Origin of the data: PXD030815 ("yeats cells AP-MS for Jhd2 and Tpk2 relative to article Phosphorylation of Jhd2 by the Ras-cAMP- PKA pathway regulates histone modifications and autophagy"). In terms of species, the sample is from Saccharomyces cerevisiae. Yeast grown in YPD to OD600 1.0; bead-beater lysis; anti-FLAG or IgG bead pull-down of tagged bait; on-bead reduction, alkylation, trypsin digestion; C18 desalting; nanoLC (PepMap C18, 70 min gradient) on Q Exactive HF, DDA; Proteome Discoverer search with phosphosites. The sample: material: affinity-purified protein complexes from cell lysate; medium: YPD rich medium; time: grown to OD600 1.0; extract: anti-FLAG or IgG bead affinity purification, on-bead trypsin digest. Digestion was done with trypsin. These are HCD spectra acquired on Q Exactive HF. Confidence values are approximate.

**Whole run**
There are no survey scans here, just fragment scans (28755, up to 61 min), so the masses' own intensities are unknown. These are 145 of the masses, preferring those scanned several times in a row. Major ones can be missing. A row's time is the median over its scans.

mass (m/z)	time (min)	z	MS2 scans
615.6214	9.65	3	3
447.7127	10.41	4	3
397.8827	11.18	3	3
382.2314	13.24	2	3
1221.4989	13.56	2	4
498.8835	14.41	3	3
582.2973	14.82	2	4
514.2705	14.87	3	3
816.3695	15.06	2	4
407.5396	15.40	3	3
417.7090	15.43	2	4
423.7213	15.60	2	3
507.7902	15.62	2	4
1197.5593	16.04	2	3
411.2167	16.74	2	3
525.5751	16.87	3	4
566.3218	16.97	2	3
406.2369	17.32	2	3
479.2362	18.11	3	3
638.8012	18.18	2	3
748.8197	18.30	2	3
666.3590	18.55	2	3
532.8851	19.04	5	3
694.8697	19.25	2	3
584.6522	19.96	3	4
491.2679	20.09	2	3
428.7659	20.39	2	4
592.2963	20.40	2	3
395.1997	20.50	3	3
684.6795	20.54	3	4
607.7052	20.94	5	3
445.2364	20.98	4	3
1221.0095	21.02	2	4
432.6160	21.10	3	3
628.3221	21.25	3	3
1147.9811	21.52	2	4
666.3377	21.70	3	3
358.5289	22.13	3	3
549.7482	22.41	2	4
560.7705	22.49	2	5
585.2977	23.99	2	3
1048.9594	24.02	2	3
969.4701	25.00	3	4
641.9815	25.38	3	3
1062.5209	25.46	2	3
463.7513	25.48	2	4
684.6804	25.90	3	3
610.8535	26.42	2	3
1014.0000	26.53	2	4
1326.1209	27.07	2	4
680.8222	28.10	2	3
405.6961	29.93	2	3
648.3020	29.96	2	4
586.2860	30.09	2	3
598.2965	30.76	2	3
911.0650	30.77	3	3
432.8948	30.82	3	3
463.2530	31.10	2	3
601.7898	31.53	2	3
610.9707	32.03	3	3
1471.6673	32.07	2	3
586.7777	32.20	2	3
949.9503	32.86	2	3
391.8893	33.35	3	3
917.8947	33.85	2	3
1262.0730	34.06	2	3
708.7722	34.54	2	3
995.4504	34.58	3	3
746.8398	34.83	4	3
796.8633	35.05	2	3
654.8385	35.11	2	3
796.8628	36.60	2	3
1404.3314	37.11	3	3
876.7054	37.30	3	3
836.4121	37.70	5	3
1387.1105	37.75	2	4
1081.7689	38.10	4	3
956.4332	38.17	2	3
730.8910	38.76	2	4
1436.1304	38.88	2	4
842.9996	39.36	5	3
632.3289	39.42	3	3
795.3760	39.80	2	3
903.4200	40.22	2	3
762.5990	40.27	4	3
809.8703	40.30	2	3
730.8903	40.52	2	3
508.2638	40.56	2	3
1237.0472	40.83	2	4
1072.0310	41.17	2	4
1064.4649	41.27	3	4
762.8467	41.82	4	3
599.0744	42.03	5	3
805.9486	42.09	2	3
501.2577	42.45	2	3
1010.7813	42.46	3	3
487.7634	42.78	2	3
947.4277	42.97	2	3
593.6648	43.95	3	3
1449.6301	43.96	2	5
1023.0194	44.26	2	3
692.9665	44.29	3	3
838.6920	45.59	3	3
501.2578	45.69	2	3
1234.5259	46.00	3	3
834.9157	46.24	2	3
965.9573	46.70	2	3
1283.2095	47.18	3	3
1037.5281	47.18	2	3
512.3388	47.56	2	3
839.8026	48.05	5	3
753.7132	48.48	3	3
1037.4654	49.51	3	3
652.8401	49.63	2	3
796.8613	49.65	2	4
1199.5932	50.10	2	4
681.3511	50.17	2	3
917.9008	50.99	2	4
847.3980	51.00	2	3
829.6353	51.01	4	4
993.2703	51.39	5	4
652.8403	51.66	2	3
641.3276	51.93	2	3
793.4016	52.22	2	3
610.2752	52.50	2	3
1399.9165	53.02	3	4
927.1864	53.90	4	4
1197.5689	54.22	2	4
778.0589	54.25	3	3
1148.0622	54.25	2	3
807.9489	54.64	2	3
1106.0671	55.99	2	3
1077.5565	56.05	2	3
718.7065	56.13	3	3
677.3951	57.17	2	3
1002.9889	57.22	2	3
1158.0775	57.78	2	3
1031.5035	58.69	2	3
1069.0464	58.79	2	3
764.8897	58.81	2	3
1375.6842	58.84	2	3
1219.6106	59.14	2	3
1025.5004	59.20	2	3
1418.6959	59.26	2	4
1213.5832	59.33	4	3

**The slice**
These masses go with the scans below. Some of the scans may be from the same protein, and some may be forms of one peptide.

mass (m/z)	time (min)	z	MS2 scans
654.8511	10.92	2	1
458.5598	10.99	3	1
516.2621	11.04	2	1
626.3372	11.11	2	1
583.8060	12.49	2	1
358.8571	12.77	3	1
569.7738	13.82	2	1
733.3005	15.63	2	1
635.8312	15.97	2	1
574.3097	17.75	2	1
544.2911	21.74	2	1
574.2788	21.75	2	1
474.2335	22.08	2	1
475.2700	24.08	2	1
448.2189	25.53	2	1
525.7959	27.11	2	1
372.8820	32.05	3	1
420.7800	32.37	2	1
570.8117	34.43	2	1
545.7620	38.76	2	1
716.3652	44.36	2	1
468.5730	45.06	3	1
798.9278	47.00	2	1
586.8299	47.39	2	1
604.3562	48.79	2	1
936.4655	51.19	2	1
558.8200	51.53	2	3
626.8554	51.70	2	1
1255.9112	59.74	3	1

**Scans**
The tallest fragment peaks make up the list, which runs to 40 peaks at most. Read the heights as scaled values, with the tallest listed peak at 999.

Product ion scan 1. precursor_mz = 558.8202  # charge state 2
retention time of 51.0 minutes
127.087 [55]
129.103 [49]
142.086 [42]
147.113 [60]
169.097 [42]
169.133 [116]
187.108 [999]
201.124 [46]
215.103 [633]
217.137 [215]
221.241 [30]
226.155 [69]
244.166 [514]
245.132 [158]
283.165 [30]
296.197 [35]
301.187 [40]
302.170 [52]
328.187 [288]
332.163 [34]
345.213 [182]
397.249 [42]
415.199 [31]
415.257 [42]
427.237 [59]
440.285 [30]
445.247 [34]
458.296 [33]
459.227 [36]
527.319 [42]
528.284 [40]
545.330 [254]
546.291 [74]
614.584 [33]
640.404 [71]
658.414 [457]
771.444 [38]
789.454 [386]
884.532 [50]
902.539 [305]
Match: DVLMISLTPK, probability 0.99
Assignments: 129.10 y(1)-H2O, 147.11 y(1), 187.11 a(2), 201.12 IS internal, 215.10 b(2), 217.14 LM-CO internal, 226.16 y(2)-H2O, 244.17 y(2), 245.13 LM internal, 302.17 SLT internal, 328.19 b(3), 332.16 MIS internal, 345.21 y(3), 415.26 ISLT internal, 440.29 y(4)-H2O, 445.25 LMIS internal, 458.30 y(4), 459.23 b(4), 527.32 y(5)-H2O, 545.33 y(5), 640.40 y(6)-H2O, 658.41 y(6), 771.44 y(7)-H2O, 789.45 y(7), 884.53 y(8)-H2O, 902.54 y(8)

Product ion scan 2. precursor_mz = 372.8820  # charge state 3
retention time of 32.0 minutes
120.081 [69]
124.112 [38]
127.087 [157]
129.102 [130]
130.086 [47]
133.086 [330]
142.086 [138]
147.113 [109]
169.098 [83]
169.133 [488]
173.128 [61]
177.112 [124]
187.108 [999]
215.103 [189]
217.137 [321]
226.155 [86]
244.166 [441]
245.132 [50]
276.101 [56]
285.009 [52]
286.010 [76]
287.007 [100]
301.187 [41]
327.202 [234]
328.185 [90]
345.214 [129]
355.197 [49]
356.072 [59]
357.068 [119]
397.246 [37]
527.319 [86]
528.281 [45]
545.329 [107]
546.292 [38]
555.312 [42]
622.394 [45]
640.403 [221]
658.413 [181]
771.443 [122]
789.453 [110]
The same neutral mass as scan 1, in a different charge state, but 19 min earlier. Shared peaks include that scan's b(2), b(3), y(1), y(2), y(3), y(5), y(6) and y(7).
Match: DVLMISLTPK, probability 0.99
Assignments: 129.10 y(1)-H2O, 130.09 y(1)-NH3, 147.11 y(1), 187.11 a(2), 215.10 b(2), 217.14 LM-CO internal, 226.16 y(2)-H2O, 244.17 y(2), 245.13 LM internal, 327.20 y(3)-H2O, 328.19 b(3), 345.21 y(3), 527.32 y(5)-H2O, 545.33 y(5), 640.40 y(6)-H2O, 658.41 y(6), 771.44 y(7)-H2O, 789.45 y(7)

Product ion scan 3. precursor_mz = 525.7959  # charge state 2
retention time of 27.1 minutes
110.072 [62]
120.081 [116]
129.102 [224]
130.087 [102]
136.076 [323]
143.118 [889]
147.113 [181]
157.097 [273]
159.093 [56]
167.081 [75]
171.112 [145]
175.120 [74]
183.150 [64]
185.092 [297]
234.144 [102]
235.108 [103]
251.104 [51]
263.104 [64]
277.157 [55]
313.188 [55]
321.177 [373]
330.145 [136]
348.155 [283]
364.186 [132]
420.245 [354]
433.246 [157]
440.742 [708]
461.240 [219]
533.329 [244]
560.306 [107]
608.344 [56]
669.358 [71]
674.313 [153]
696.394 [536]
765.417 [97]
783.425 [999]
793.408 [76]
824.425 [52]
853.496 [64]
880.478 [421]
Match: GIPSYIVSSK, probability 0.99
Protein: Dihydrolipoyllysine-residue acetyltransferase component of pyruvate dehydrogenase complex, mitochondrial (LAT1, P12695)
Assignments: 129.10 y(1)-H2O, 130.09 y(1)-NH3, 136.08 imm Y, 143.12 a(2), 147.11 y(1), 157.10 PS-CO internal, 167.08 PS-H2O internal, 171.11 b(2), 185.09 PS internal, 234.14 y(2), 251.10 SY internal, 277.16 YI internal, 321.18 y(3), 330.15 PSY-H2O internal, 348.16 PSY internal, 364.19 SYI internal, 420.25 y(4), 440.74 y(8)^2, 461.24 IPSY internal, 533.33 y(5), 560.31 PSYIV internal, 696.39 y(6), 765.42 y(7)-H2O, 783.43 y(7), 880.48 y(8)

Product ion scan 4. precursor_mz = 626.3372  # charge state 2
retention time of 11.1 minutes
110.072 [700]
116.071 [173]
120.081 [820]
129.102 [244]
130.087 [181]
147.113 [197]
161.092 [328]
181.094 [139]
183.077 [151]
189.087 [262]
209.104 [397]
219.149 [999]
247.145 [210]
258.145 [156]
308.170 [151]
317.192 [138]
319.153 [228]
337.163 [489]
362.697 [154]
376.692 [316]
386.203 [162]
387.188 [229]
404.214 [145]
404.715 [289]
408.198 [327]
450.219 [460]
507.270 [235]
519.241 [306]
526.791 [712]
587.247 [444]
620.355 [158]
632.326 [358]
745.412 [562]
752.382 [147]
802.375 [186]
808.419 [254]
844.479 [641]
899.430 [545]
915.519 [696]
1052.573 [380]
Match: AQHAVILDQEK, probability 0.99
Protein: Small ribosomal subunit protein eS25A (RPS25A, Q3E792) (or a close relative)
Assignments: 110.07 imm H, 129.10 y(1)-H2O, 130.09 y(1)-NH3, 147.11 y(1), 183.08 b(2)-NH3, 209.10 HA internal, 258.15 y(2)-H2O, 308.17 HAV internal, 319.15 b(3)-H2O, 337.16 b(3), 386.20 y(3)-H2O, 387.19 y(3)-NH3, 404.21 y(3), 408.20 b(4), 507.27 b(5), 519.24 y(4), 526.79 y(9)^2, 620.36 b(6), 632.33 y(5), 745.41 y(6), 844.48 y(7), 915.52 y(8), 1052.57 y(9)

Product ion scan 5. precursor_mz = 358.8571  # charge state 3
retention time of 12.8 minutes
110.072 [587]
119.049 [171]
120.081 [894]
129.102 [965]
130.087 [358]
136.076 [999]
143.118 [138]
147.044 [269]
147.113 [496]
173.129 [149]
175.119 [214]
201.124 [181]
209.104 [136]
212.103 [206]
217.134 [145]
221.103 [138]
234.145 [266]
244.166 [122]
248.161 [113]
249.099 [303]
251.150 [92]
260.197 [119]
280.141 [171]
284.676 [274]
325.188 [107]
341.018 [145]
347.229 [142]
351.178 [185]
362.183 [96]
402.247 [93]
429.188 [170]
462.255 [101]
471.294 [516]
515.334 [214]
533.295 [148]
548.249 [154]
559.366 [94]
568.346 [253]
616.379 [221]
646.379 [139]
Match: YQHLADLSK, probability 0.99
Protein: Enolase 2 (ENO2, P00925)
Assignments: 110.07 imm H, 129.10 y(1)-H2O, 130.09 y(1)-NH3, 136.08 imm Y, 147.11 y(1), 234.15 y(2), 347.23 y(3), 429.19 b(3), 462.26 y(4), 533.30 y(5), 646.38 y(6)

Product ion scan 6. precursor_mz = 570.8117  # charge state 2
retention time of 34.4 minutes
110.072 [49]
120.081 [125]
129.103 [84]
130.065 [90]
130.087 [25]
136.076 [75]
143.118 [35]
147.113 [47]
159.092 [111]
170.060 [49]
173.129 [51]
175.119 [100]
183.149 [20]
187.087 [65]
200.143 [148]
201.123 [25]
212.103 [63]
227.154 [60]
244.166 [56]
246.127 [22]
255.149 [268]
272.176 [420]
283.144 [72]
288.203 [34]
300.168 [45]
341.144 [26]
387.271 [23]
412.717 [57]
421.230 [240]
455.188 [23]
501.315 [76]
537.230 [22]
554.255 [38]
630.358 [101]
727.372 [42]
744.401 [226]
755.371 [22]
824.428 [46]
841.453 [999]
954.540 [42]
Match: WLPNENVIR, probability 0.99
Protein: Dihydrolipoyllysine-residue acetyltransferase component of pyruvate dehydrogenase complex, mitochondrial (LAT1, P12695)
Assignments: 159.09 imm W, 175.12 y(1), 212.10 PN internal, 272.18 a(2), 288.20 y(2), 300.17 b(2), 341.14 PNE internal, 387.27 y(3), 412.72 y(7)-NH3^2, 421.23 y(7)^2, 455.19 PNEN internal, 501.32 y(4), 554.26 PNENV internal, 630.36 y(5), 727.37 y(6)-NH3, 744.40 y(6), 824.43 y(7)-NH3, 841.45 y(7), 954.54 y(8)

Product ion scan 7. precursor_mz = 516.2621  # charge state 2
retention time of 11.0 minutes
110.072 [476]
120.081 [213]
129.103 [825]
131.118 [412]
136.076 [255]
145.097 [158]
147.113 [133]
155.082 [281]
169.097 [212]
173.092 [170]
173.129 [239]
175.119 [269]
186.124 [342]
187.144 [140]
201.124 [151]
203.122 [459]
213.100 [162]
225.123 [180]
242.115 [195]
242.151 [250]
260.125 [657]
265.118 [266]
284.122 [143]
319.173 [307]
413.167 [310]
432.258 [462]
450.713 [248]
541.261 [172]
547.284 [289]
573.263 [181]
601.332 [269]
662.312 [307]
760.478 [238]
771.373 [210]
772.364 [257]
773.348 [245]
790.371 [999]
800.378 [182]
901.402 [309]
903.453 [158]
Match: LQQDDIGSR, probability 0.90
Protein: Nucleolar protein 56 (NOP56, Q12460)
Assignments: 175.12 y(1), 225.12 b(2)-NH3, 242.15 b(2), 319.17 y(3), 432.26 y(4), 450.71 y(8)-H2O^2, 547.28 y(5), 662.31 y(6), 772.36 y(7)-H2O, 773.35 y(7)-NH3, 790.37 y(7), 901.40 y(8)-NH3

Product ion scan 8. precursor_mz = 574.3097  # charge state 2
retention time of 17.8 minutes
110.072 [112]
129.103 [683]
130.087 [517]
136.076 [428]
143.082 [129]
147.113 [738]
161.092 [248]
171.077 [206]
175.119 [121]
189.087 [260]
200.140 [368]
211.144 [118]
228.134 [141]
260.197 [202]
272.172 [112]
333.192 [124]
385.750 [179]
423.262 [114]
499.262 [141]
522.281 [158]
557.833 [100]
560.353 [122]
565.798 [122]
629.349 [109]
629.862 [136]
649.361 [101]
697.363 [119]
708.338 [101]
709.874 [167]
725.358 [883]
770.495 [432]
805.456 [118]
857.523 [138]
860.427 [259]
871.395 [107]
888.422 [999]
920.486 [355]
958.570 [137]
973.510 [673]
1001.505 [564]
Match: NLDRPEYLK, probability 0.99
Protein: Large ribosomal subunit protein uL16 (RPL10, P41805)
Assignments: 129.10 y(1)-H2O, 130.09 y(1)-NH3, 136.08 imm Y, 147.11 y(1), 200.14 a(2), 228.13 b(2), 260.20 y(2), 423.26 y(3), 499.26 b(4), 565.80 prec-NH3^2, 649.36 y(5), 697.36 a(6), 708.34 b(6)-NH3, 725.36 b(6), 805.46 y(6), 860.43 a(7), 871.40 b(7)-NH3, 888.42 b(7), 920.49 y(7), 973.51 a(8), 1001.51 b(8)

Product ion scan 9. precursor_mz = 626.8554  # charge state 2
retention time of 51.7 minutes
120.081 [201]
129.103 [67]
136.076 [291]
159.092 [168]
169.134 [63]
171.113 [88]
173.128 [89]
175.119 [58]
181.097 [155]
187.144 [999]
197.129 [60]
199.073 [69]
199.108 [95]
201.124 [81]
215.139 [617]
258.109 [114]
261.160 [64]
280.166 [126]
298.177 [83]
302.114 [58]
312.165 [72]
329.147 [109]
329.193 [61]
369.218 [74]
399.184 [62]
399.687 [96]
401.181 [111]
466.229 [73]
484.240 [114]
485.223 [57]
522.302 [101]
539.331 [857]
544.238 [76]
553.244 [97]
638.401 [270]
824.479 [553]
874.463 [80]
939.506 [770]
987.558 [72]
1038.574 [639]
Match: TLVDWVPIGPR, probability 0.99
Protein: Vesicular-fusion protein SEC18 (SEC18, P18759)
Assignments: 159.09 imm W, 171.11 IG internal, 175.12 y(1), 187.14 a(2), 197.13 b(2)-H2O, 215.14 b(2), 302.11 DW internal, 312.17 y(3)-NH3, 329.19 y(3), 401.18 VDW internal, 522.30 y(5)-NH3, 539.33 y(5), 638.40 y(6), 824.48 y(7), 939.51 y(8), 1038.57 y(9)

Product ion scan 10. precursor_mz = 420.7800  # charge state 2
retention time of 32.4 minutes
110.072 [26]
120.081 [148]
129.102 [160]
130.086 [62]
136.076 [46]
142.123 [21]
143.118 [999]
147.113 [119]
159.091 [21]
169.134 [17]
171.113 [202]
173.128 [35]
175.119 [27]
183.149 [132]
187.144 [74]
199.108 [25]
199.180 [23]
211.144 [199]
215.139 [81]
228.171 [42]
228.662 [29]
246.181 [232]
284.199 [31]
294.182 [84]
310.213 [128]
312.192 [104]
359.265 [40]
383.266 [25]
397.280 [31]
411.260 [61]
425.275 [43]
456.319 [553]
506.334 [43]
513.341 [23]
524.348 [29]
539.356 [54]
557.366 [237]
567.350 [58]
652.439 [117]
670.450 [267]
Match: GLLTPIVK, probability 0.99
Protein: Dihydrolipoyllysine-residue acetyltransferase component of pyruvate dehydrogenase complex, mitochondrial (LAT1, P12695)
Assignments: 129.10 y(1)-H2O, 130.09 y(1)-NH3, 143.12 a(2), 147.11 y(1), 171.11 b(2), 183.15 PI-CO internal, 187.14 LT-CO internal, 199.11 TP internal, 211.14 PI internal, 215.14 LT internal, 228.17 y(2)-H2O, 228.66 y(4)^2, 246.18 y(2), 284.20 b(3), 294.18 LTP-H2O internal, 310.21 PIV internal, 312.19 LTP internal, 359.27 y(3), 383.27 y(7)-H2O^2, 411.26 TPIV internal, 425.28 LLTP internal, 456.32 y(4), 539.36 y(5)-H2O, 557.37 y(5), 652.44 y(6)-H2O, 670.45 y(6)

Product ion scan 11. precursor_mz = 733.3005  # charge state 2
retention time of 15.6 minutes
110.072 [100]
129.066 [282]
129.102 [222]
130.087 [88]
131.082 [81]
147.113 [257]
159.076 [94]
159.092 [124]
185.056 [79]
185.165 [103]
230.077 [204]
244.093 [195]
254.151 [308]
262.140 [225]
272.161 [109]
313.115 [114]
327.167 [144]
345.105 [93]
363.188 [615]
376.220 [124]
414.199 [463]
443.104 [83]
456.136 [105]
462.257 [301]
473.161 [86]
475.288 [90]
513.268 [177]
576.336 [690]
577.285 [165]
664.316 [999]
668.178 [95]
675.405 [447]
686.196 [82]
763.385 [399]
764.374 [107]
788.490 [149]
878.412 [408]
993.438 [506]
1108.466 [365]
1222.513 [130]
Match: GADNDDDVSDVTDK, probability 0.99
Protein: Sphingolipid long chain base-responsive protein LSP1 (LSP1, Q12230)
Assignments: 129.07 b(2), 129.10 y(1)-H2O, 130.09 y(1)-NH3, 147.11 y(1), 230.08 DN internal, 244.09 b(3), 262.14 y(2), 345.11 DND internal, 363.19 y(3), 456.14 b(5)-NH3, 462.26 y(4), 473.16 b(5), 577.29 y(5), 664.32 y(6), 686.20 b(7)-NH3, 763.39 y(7), 878.41 y(8), 993.44 y(9), 1108.47 y(10), 1222.51 y(11)

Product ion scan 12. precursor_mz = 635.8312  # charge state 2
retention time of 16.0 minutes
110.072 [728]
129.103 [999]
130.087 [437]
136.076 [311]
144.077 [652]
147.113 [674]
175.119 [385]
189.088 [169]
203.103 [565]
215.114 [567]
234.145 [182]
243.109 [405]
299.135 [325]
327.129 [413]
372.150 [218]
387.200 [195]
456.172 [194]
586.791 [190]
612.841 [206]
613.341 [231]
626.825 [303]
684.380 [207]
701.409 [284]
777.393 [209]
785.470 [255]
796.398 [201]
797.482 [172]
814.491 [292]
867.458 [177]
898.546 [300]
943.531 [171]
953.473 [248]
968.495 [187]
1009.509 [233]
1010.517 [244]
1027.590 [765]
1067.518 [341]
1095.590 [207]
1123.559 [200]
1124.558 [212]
Match: EFYHHPLLSK, probability 0.60
Protein: Probable mannosyltransferase KTR4 (KTR4, P38131), if the peptide is right
Assignments: 110.07 imm H, 129.10 y(1)-H2O, 130.09 y(1)-NH3, 136.08 imm Y, 147.11 y(1), 234.15 y(2), 626.83 prec-H2O^2, 1124.56 b(9)

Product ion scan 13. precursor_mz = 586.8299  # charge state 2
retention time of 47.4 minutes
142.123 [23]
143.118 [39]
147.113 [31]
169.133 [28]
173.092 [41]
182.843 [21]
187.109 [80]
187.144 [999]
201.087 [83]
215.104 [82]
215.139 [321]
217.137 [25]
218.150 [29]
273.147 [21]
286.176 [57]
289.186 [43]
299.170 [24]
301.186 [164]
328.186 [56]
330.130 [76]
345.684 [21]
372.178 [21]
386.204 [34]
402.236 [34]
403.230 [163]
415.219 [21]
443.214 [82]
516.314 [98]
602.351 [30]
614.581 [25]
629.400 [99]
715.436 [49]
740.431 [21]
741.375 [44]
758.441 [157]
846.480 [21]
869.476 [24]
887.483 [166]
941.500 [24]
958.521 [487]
Match: TLAEELINAAK, probability 0.99
Protein: Small ribosomal subunit protein uS7 (RPS5, P26783)
Assignments: 147.11 y(1), 173.09 AE-CO internal, 187.14 a(2), 201.09 AE internal, 215.14 b(2), 218.15 y(2), 286.18 b(3), 289.19 y(3), 299.17 INA internal, 330.13 AEE internal, 372.18 EEL internal, 386.20 y(4)-NH3, 403.23 y(4), 415.22 b(4), 443.21 LAEE internal, 516.31 y(5), 629.40 y(6), 740.43 y(7)-H2O, 758.44 y(7), 869.48 y(8)-H2O, 887.48 y(8), 941.50 y(9)-NH3, 958.52 y(9)

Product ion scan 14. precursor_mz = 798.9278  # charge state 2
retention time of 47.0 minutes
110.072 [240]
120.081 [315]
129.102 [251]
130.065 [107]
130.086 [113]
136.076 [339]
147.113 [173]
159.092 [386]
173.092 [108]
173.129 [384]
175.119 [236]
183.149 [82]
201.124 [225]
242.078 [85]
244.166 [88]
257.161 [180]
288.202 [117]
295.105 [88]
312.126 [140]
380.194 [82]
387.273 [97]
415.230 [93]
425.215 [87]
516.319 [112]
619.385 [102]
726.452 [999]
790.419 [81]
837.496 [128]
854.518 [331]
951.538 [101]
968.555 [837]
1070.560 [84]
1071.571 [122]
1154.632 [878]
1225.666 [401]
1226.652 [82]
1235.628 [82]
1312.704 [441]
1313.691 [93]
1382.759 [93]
Match: GGGLSAWNQPIEVIR, probability 0.99
Protein: Citrate/oxoglutarate carrier protein (YHM2, Q04013)
Assignments: 159.09 imm W, 173.13 LS-CO internal, 175.12 y(1), 201.12 LS internal, 288.20 y(2), 387.27 y(3), 425.22 b(6)-H2O, 516.32 y(4), 726.45 y(6), 790.42 prec-NH3^2, 837.50 y(7)-NH3, 854.52 y(7), 951.54 y(8)-NH3, 968.56 y(8), 1154.63 y(9), 1225.67 y(10), 1312.70 y(11)

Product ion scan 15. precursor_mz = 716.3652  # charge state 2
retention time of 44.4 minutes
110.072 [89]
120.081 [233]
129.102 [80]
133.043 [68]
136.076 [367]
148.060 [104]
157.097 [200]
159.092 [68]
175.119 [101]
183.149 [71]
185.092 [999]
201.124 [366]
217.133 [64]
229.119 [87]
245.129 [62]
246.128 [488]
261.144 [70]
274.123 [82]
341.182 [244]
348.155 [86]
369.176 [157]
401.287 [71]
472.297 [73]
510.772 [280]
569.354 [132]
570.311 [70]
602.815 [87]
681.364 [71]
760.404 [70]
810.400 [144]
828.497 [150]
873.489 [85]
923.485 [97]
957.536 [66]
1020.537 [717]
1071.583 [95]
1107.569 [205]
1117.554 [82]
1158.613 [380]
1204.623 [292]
Match: C[Carbamidomethyl]ISNELAQDLIR, probability 0.99
Protein: Nucleolar protein 56 (NOP56, Q12460)
Assignments: 133.04 a(1), 175.12 y(1), 246.13 a(2), 274.12 b(2), 401.29 y(3), 828.50 y(7), 957.54 y(8), 1071.58 y(9), 1158.61 y(10)

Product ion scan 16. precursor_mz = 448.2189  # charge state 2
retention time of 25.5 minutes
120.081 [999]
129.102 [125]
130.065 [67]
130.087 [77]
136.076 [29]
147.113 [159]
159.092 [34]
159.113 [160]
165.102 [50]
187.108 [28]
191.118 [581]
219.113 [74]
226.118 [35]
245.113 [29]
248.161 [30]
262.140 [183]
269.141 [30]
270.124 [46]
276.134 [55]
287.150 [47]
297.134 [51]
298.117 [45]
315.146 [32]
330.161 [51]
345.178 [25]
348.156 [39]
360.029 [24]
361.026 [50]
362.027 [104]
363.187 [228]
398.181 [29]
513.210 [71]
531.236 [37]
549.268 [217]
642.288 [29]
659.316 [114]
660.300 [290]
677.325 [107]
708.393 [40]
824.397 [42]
Match: AFQWTDK, probability 0.99
Protein: Peroxiredoxin TSA1 (TSA1, P34760)
Assignments: 120.08 imm F, 129.10 y(1)-H2O, 130.09 y(1)-NH3, 147.11 y(1), 159.09 imm W, 191.12 a(2), 219.11 b(2), 245.11 y(2)-NH3, 262.14 y(2), 276.13 FQ internal, 287.15 QW-CO internal, 315.15 QW internal, 330.16 y(5)-H2O^2, 345.18 y(3)-H2O, 363.19 y(3), 549.27 y(4), 659.32 y(5)-H2O, 660.30 y(5)-NH3, 677.33 y(5), 824.40 y(6)

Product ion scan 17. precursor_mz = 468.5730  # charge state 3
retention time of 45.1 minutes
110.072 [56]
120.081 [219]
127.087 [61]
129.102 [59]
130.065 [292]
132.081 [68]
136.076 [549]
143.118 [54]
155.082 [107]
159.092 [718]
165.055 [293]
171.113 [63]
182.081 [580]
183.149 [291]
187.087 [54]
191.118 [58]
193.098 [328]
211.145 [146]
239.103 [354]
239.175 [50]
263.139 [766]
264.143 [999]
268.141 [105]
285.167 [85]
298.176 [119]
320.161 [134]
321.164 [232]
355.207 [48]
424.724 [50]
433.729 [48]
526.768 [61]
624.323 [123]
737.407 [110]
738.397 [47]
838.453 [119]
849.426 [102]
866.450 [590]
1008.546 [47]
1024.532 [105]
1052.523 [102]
Match: QRPGQGLEWIGY, probability 0.99
Assignments: 127.09 PG-CO internal, 136.08 imm Y, 143.12 GL-CO internal, 155.08 PG internal, 159.09 imm W, 171.11 GL internal, 182.08 y(1), 239.10 y(2), 268.14 b(2)-NH3, 285.17 b(2), 424.72 b(8)-H2O^2, 433.73 b(8)^2, 526.77 b(9)^2, 624.32 b(6), 737.41 b(7), 838.45 a(8), 849.43 b(8)-NH3, 866.45 b(8), 1024.53 a(9), 1052.52 b(9)

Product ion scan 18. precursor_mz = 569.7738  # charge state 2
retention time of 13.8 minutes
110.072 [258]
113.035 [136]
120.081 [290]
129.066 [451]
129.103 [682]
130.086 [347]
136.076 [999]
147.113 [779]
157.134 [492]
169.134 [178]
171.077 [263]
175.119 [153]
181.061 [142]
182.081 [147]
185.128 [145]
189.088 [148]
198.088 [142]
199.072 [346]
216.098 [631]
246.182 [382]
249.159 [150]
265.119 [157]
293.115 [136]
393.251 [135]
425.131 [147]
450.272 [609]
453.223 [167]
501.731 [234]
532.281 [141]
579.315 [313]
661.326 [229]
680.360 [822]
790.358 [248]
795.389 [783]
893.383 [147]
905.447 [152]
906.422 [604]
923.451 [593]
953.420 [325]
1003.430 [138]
Match: TNQDTEGFVK, probability 0.99
Protein: Dihydrolipoyl dehydrogenase, mitochondrial (LPD1, P09624)
Assignments: 120.08 imm F, 129.10 y(1)-H2O, 130.09 y(1)-NH3, 147.11 y(1), 198.09 b(2)-H2O, 199.07 b(2)-NH3, 216.10 b(2), 246.18 y(2), 393.25 y(3), 450.27 y(4), 453.22 y(8)-H2O^2, 579.32 y(5), 680.36 y(6), 795.39 y(7), 906.42 y(8)-NH3, 923.45 y(8)

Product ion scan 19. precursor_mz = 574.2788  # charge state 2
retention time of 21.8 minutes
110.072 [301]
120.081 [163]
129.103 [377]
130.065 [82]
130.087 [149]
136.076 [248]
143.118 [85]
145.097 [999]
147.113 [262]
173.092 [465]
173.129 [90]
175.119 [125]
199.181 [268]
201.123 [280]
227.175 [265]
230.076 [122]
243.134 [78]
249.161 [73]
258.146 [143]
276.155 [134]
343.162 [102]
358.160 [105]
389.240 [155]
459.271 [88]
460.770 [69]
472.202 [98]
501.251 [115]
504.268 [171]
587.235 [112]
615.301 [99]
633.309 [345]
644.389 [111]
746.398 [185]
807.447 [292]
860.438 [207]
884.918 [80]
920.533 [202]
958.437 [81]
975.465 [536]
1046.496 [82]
Match: TADNLEDIEK, probability 0.99
Protein: Protein PBDC1 homolog (YPL225W, Q08971)
Assignments: 129.10 y(1)-H2O, 130.09 y(1)-NH3, 145.10 a(2), 147.11 y(1), 173.09 b(2), 230.08 DN internal, 243.13 LE internal, 258.15 y(2)-H2O, 276.16 y(2), 343.16 DNL internal, 358.16 LED internal, 389.24 y(3), 472.20 DNLE internal, 504.27 y(4), 615.30 y(5)-H2O, 633.31 y(5), 746.40 y(6), 860.44 y(7), 958.44 y(8)-NH3, 975.47 y(8), 1046.50 y(9)

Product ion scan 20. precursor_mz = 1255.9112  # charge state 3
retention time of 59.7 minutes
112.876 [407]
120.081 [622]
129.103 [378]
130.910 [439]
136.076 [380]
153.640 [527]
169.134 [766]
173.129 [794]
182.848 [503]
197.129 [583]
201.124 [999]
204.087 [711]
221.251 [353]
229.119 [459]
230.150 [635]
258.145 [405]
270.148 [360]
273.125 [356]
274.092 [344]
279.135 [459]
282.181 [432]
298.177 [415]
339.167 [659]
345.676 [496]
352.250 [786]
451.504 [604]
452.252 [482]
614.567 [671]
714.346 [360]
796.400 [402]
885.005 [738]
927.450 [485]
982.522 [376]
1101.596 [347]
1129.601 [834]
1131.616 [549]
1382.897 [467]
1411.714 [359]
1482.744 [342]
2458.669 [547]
Match: unassigned

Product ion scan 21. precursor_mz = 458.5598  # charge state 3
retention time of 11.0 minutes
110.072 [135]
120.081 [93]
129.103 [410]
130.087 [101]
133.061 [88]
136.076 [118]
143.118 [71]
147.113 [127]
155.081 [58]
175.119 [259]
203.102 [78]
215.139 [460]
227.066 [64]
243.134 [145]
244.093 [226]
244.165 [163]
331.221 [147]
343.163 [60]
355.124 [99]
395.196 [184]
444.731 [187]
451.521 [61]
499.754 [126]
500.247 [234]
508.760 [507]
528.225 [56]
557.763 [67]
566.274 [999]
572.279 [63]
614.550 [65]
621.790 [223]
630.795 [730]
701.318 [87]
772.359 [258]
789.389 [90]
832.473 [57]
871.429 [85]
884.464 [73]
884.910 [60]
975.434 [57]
Match: LEDQVAEEERR, probability 0.99
Protein: Heat shock protein 104 (HSP104, P31539)
Assignments: 175.12 y(1), 215.14 a(2), 243.13 b(2), 244.09 DQ internal, 331.22 y(2), 343.16 DQV internal, 395.20 y(6)^2, 444.73 y(7)^2, 499.75 y(8)-H2O^2, 500.25 y(8)-NH3^2, 508.76 y(8)^2, 557.76 y(9)-NH3^2, 566.27 y(9)^2, 572.28 y(4)-NH3, 621.79 y(10)-H2O^2, 630.80 y(10)^2, 701.32 y(5)-NH3, 772.36 y(6)-NH3, 789.39 y(6), 871.43 y(7)-NH3

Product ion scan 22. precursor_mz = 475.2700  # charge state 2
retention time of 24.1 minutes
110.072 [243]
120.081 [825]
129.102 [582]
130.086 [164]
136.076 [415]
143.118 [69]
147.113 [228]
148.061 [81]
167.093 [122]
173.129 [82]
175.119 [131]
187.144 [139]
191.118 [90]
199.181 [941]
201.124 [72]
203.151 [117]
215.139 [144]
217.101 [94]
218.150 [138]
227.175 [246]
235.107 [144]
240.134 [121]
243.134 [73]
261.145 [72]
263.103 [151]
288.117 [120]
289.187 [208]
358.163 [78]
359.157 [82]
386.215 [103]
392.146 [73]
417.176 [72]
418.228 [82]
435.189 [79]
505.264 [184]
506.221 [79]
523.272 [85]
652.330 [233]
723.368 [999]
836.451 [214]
Match: IIAFSEAAK, probability 0.99
Protein: Peroxiredoxin TSA1 (TSA1, P34760)
Assignments: 120.08 imm F, 129.10 y(1)-H2O, 130.09 y(1)-NH3, 147.11 y(1), 199.18 a(2), 201.12 y(2)-NH3, 218.15 y(2), 227.18 b(2), 235.11 FS internal, 288.12 SEA internal, 289.19 y(3), 359.16 SEAA internal, 418.23 y(4), 435.19 AFSE internal, 505.26 y(5), 652.33 y(6), 723.37 y(7), 836.45 y(8)

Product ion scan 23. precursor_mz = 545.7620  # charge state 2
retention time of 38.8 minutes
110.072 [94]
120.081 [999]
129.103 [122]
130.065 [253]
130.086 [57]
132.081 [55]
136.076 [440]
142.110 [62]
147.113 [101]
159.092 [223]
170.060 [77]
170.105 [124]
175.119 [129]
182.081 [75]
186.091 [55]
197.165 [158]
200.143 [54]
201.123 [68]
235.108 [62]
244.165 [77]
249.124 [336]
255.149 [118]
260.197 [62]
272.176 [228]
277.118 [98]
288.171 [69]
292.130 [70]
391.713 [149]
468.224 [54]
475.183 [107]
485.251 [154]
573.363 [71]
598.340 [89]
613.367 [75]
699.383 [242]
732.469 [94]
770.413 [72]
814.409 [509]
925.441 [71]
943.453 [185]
Match: FEDTIYFR, probability 0.99
Protein: Ribonuclease H2 subunit C (RNH203, Q12338)
Assignments: 120.08 imm F, 136.08 imm Y, 175.12 y(1), 249.12 a(2), 277.12 b(2), 468.22 y(3)-NH3, 475.18 b(4)-H2O, 485.25 y(3), 598.34 y(4), 699.38 y(5), 814.41 y(6), 925.44 y(7)-H2O, 943.45 y(7)

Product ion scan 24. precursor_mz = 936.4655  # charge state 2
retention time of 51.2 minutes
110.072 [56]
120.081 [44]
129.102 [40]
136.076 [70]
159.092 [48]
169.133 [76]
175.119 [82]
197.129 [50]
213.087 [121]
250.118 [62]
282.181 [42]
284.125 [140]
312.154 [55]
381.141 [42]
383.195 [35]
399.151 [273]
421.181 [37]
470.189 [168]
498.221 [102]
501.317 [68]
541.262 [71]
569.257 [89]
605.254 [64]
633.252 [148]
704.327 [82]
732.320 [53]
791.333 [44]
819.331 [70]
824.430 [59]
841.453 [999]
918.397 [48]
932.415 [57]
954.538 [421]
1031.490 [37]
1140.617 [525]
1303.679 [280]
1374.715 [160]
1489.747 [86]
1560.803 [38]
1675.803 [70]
Compared with scan 6, this peptide measures about 731.31 Da heavier. Recurring here: that scan's y(1), y(4), y(7) and y(8). Moved by the same mass: that scan's b(2) to 1031.49 (b(9) here).
Match: VPDAN[Deamidated]AYWLPNENVIR, probability 0.99
Protein: Dihydrolipoyllysine-residue acetyltransferase component of pyruvate dehydrogenase complex, mitochondrial (LAT1, P12695)
Assignments: 136.08 imm Y, 159.09 imm W, 169.13 a(2), 175.12 y(1), 197.13 b(2), 213.09 PD internal, 284.13 PDA internal, 312.15 b(3), 383.20 b(4), 399.15 PDAN[Deamidated] internal, 470.19 PDAN[Deamidated]A internal, 498.22 b(5), 501.32 y(4), 541.26 a(6), 569.26 b(6), 633.25 PDAN[Deamidated]AY internal, 704.33 a(7), 732.32 b(7), 824.43 y(7)-NH3, 841.45 y(7), 918.40 b(8), 954.54 y(8), 1031.49 b(9), 1140.62 y(9), 1303.68 y(10), 1374.72 y(11), 1489.75 y(12), 1675.80 y(14)

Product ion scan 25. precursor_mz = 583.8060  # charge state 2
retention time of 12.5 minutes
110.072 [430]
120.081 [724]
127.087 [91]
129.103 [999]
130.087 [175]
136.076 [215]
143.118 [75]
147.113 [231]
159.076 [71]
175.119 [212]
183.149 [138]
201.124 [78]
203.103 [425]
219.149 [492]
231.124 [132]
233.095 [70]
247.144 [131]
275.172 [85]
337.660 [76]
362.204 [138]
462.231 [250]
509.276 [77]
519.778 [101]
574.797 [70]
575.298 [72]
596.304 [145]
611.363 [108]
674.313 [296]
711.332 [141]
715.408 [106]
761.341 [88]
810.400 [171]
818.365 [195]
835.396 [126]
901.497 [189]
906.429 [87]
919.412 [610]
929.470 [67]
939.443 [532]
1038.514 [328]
Match: KVEVDSFSGAK, probability 0.99
Protein: Large ribosomal subunit protein eL24B (RPL24B, P24000)
Assignments: 120.08 imm F, 129.10 y(1)-H2O, 130.09 y(1)-NH3, 147.11 y(1), 201.12 y(2)-NH3, 275.17 y(3), 362.20 y(4), 509.28 y(5), 574.80 prec-H2O^2, 575.30 prec-NH3^2, 596.30 y(6), 711.33 y(7), 810.40 y(8), 939.44 y(9), 1038.51 y(10)

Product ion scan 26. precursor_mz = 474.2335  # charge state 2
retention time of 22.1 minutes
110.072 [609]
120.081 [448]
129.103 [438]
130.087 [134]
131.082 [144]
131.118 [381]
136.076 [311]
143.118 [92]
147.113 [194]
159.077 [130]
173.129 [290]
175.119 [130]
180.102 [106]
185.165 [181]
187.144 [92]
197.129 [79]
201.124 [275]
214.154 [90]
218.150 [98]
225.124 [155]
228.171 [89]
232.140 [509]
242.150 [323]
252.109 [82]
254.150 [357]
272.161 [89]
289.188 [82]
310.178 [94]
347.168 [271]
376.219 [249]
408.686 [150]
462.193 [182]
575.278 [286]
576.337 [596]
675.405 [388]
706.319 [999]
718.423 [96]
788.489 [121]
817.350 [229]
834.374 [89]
Match: LQMLDDGR, probability 0.99
Protein: Heat shock protein 104 (HSP104, P31539)
Assignments: 175.12 y(1), 214.15 a(2), 225.12 b(2)-NH3, 232.14 y(2), 242.15 b(2), 347.17 y(3), 408.69 y(7)-H2O^2, 462.19 y(4), 575.28 y(5), 706.32 y(6), 817.35 y(7)-NH3, 834.37 y(7)

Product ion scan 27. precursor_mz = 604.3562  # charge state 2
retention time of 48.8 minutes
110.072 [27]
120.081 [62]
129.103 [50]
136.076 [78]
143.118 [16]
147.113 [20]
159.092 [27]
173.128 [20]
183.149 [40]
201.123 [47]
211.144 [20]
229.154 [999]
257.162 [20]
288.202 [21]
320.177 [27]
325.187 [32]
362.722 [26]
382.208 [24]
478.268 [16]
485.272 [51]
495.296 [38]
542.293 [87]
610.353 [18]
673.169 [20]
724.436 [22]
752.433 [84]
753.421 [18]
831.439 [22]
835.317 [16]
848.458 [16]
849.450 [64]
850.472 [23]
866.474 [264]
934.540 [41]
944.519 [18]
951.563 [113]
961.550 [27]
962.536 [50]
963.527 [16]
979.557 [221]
Match: KEGGLGPINIPL, probability 0.99
Protein: Peroxiredoxin TSA1 (TSA1, P34760)
Assignments: 211.14 y(2)-H2O, 229.15 y(2), 320.18 b(7)^2, 325.19 PIN internal, 382.21 GPIN internal, 485.27 b(5), 542.29 b(6), 724.44 a(8), 752.43 b(8), 848.46 b(9)-H2O, 849.45 b(9)-NH3, 866.47 b(9), 951.56 a(10), 961.55 b(10)-H2O, 962.54 b(10)-NH3, 979.56 b(10)

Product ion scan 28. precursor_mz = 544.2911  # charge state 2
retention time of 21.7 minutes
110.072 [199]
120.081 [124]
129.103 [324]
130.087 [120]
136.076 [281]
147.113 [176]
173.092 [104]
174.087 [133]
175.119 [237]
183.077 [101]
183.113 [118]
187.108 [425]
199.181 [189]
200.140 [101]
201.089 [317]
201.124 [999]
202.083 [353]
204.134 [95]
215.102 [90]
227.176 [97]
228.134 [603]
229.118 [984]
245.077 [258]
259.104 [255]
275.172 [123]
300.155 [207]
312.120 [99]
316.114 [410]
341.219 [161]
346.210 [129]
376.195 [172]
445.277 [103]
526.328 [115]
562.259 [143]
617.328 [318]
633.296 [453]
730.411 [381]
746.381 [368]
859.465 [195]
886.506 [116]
Match: NSGVLGDVAAGK, probability 0.99
Protein: 1,3-beta-glucan synthase component FKS1 (FKS1, P38631) (or a close relative)
Assignments: 129.10 y(1)-H2O, 130.09 y(1)-NH3, 147.11 y(1), 174.09 a(2), 187.11 y(2)-NH3, 202.08 b(2), 204.13 y(2), 259.10 b(3), 275.17 y(3), 346.21 y(4), 445.28 y(5), 617.33 y(7), 730.41 y(8), 886.51 y(10)

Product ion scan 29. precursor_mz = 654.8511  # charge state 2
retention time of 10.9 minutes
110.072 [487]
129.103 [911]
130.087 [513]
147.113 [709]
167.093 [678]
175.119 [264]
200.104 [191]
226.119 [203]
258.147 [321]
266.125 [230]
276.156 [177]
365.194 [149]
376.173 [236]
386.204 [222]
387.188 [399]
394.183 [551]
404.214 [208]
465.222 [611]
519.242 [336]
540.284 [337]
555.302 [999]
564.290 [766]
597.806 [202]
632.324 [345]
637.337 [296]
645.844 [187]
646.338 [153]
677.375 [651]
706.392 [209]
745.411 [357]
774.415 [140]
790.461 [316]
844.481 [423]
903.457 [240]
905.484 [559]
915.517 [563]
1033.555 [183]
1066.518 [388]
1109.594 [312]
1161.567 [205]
Compared with scan 4, the neutral mass is about 57.03 Da heavier. Shared peaks include scan 4's y(1), y(3), y(4), y(5), y(6), y(7) and y(8). Moved by the same mass: scan 4's b(3) to 394.18, b(4) to 465.22, b(5) to 564.29, b(6) to 677.38, y(9) to 1109.59.
Match: AQH[Carbamidomethyl]AVILDQEK, probability 0.90
Protein: Small ribosomal subunit protein eS25A (RPS25A, Q3E792) (or a close relative)
Assignments: 110.07 imm H, 129.10 y(1)-H2O, 130.09 y(1)-NH3, 147.11 y(1), 200.10 b(2), 258.15 y(2)-H2O, 266.13 H[Carbamidomethyl]A internal, 276.16 y(2), 365.19 H[Carbamidomethyl]AV internal, 376.17 b(3)-H2O, 386.20 y(3)-H2O, 387.19 y(3)-NH3, 394.18 b(3), 404.21 y(3), 465.22 b(4), 519.24 y(4), 555.30 y(9)^2, 564.29 b(5), 632.32 y(5), 645.84 prec-H2O^2, 646.34 prec-NH3^2, 677.38 b(6), 745.41 y(6), 790.46 b(7), 844.48 y(7), 905.48 b(8), 915.52 y(8), 1109.59 y(9)

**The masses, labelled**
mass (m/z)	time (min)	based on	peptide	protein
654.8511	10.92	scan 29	AQH[Carbamidomethyl]AVILDQEK	RPS25A (or a close relative)
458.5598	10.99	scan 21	LEDQVAEEERR	HSP104
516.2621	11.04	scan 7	LQQDDIGSR	NOP56
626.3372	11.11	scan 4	AQHAVILDQEK	RPS25A (or a close relative)
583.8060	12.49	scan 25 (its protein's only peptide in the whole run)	KVEVDSFSGAK	RPL24B (rests on one peptide)
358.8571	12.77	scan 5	YQHLADLSK	ENO2
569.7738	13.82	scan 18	TNQDTEGFVK	LPD1
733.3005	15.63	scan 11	GADNDDDVSDVTDK	LSP1
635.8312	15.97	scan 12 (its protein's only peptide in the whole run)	EFYHHPLLSK (uncertain)	KTR4, if the peptide is right (rests on one peptide)
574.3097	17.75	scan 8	NLDRPEYLK	RPL10
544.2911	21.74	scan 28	NSGVLGDVAAGK	FKS1 (or a close relative)
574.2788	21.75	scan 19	TADNLEDIEK	YPL225W
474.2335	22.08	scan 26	LQMLDDGR	HSP104
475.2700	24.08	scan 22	IIAFSEAAK	TSA1
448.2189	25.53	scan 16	AFQWTDK	TSA1
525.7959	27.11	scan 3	GIPSYIVSSK	LAT1
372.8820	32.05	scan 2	DVLMISLTPK	-
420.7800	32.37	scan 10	GLLTPIVK	LAT1
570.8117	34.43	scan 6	WLPNENVIR	LAT1
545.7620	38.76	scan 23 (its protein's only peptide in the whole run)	FEDTIYFR	RNH203 (rests on one peptide)
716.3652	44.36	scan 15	C[Carbamidomethyl]ISNELAQDLIR	NOP56
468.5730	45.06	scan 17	QRPGQGLEWIGY	-
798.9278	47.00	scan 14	GGGLSAWNQPIEVIR	YHM2
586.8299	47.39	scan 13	TLAEELINAAK	RPS5
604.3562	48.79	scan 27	KEGGLGPINIPL	TSA1
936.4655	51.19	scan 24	VPDAN[Deamidated]AYWLPNENVIR	LAT1
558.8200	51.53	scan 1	DVLMISLTPK	-
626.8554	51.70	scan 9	TLVDWVPIGPR	SEC18
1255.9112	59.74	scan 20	unknown	-

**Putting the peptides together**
- Scans 3, 6, 10 and 24: 4 peptides of Dihydrolipoyllysine-residue acetyltransferase component of pyruvate dehydrogenase complex, mitochondrial (LAT1, P12695). These scans cover residues 273-282, 322-337 and 353-360 of its 482 residues.
- Scans 7 and 15: 2 peptides of Nucleolar protein 56 (NOP56, Q12460). These scans cover residues 22-30 and 118-129 of its 504 residues.
- Scans 16, 22 and 27: 3 peptides of Peroxiredoxin TSA1 (TSA1, P34760). These scans cover residues 52-60, 89-100 and 158-164 of its 196 residues.
- Scans 21 and 26: 2 peptides of Heat shock protein 104 (HSP104, P31539). These scans cover residues 520-530 and 700-707 of its 908 residues.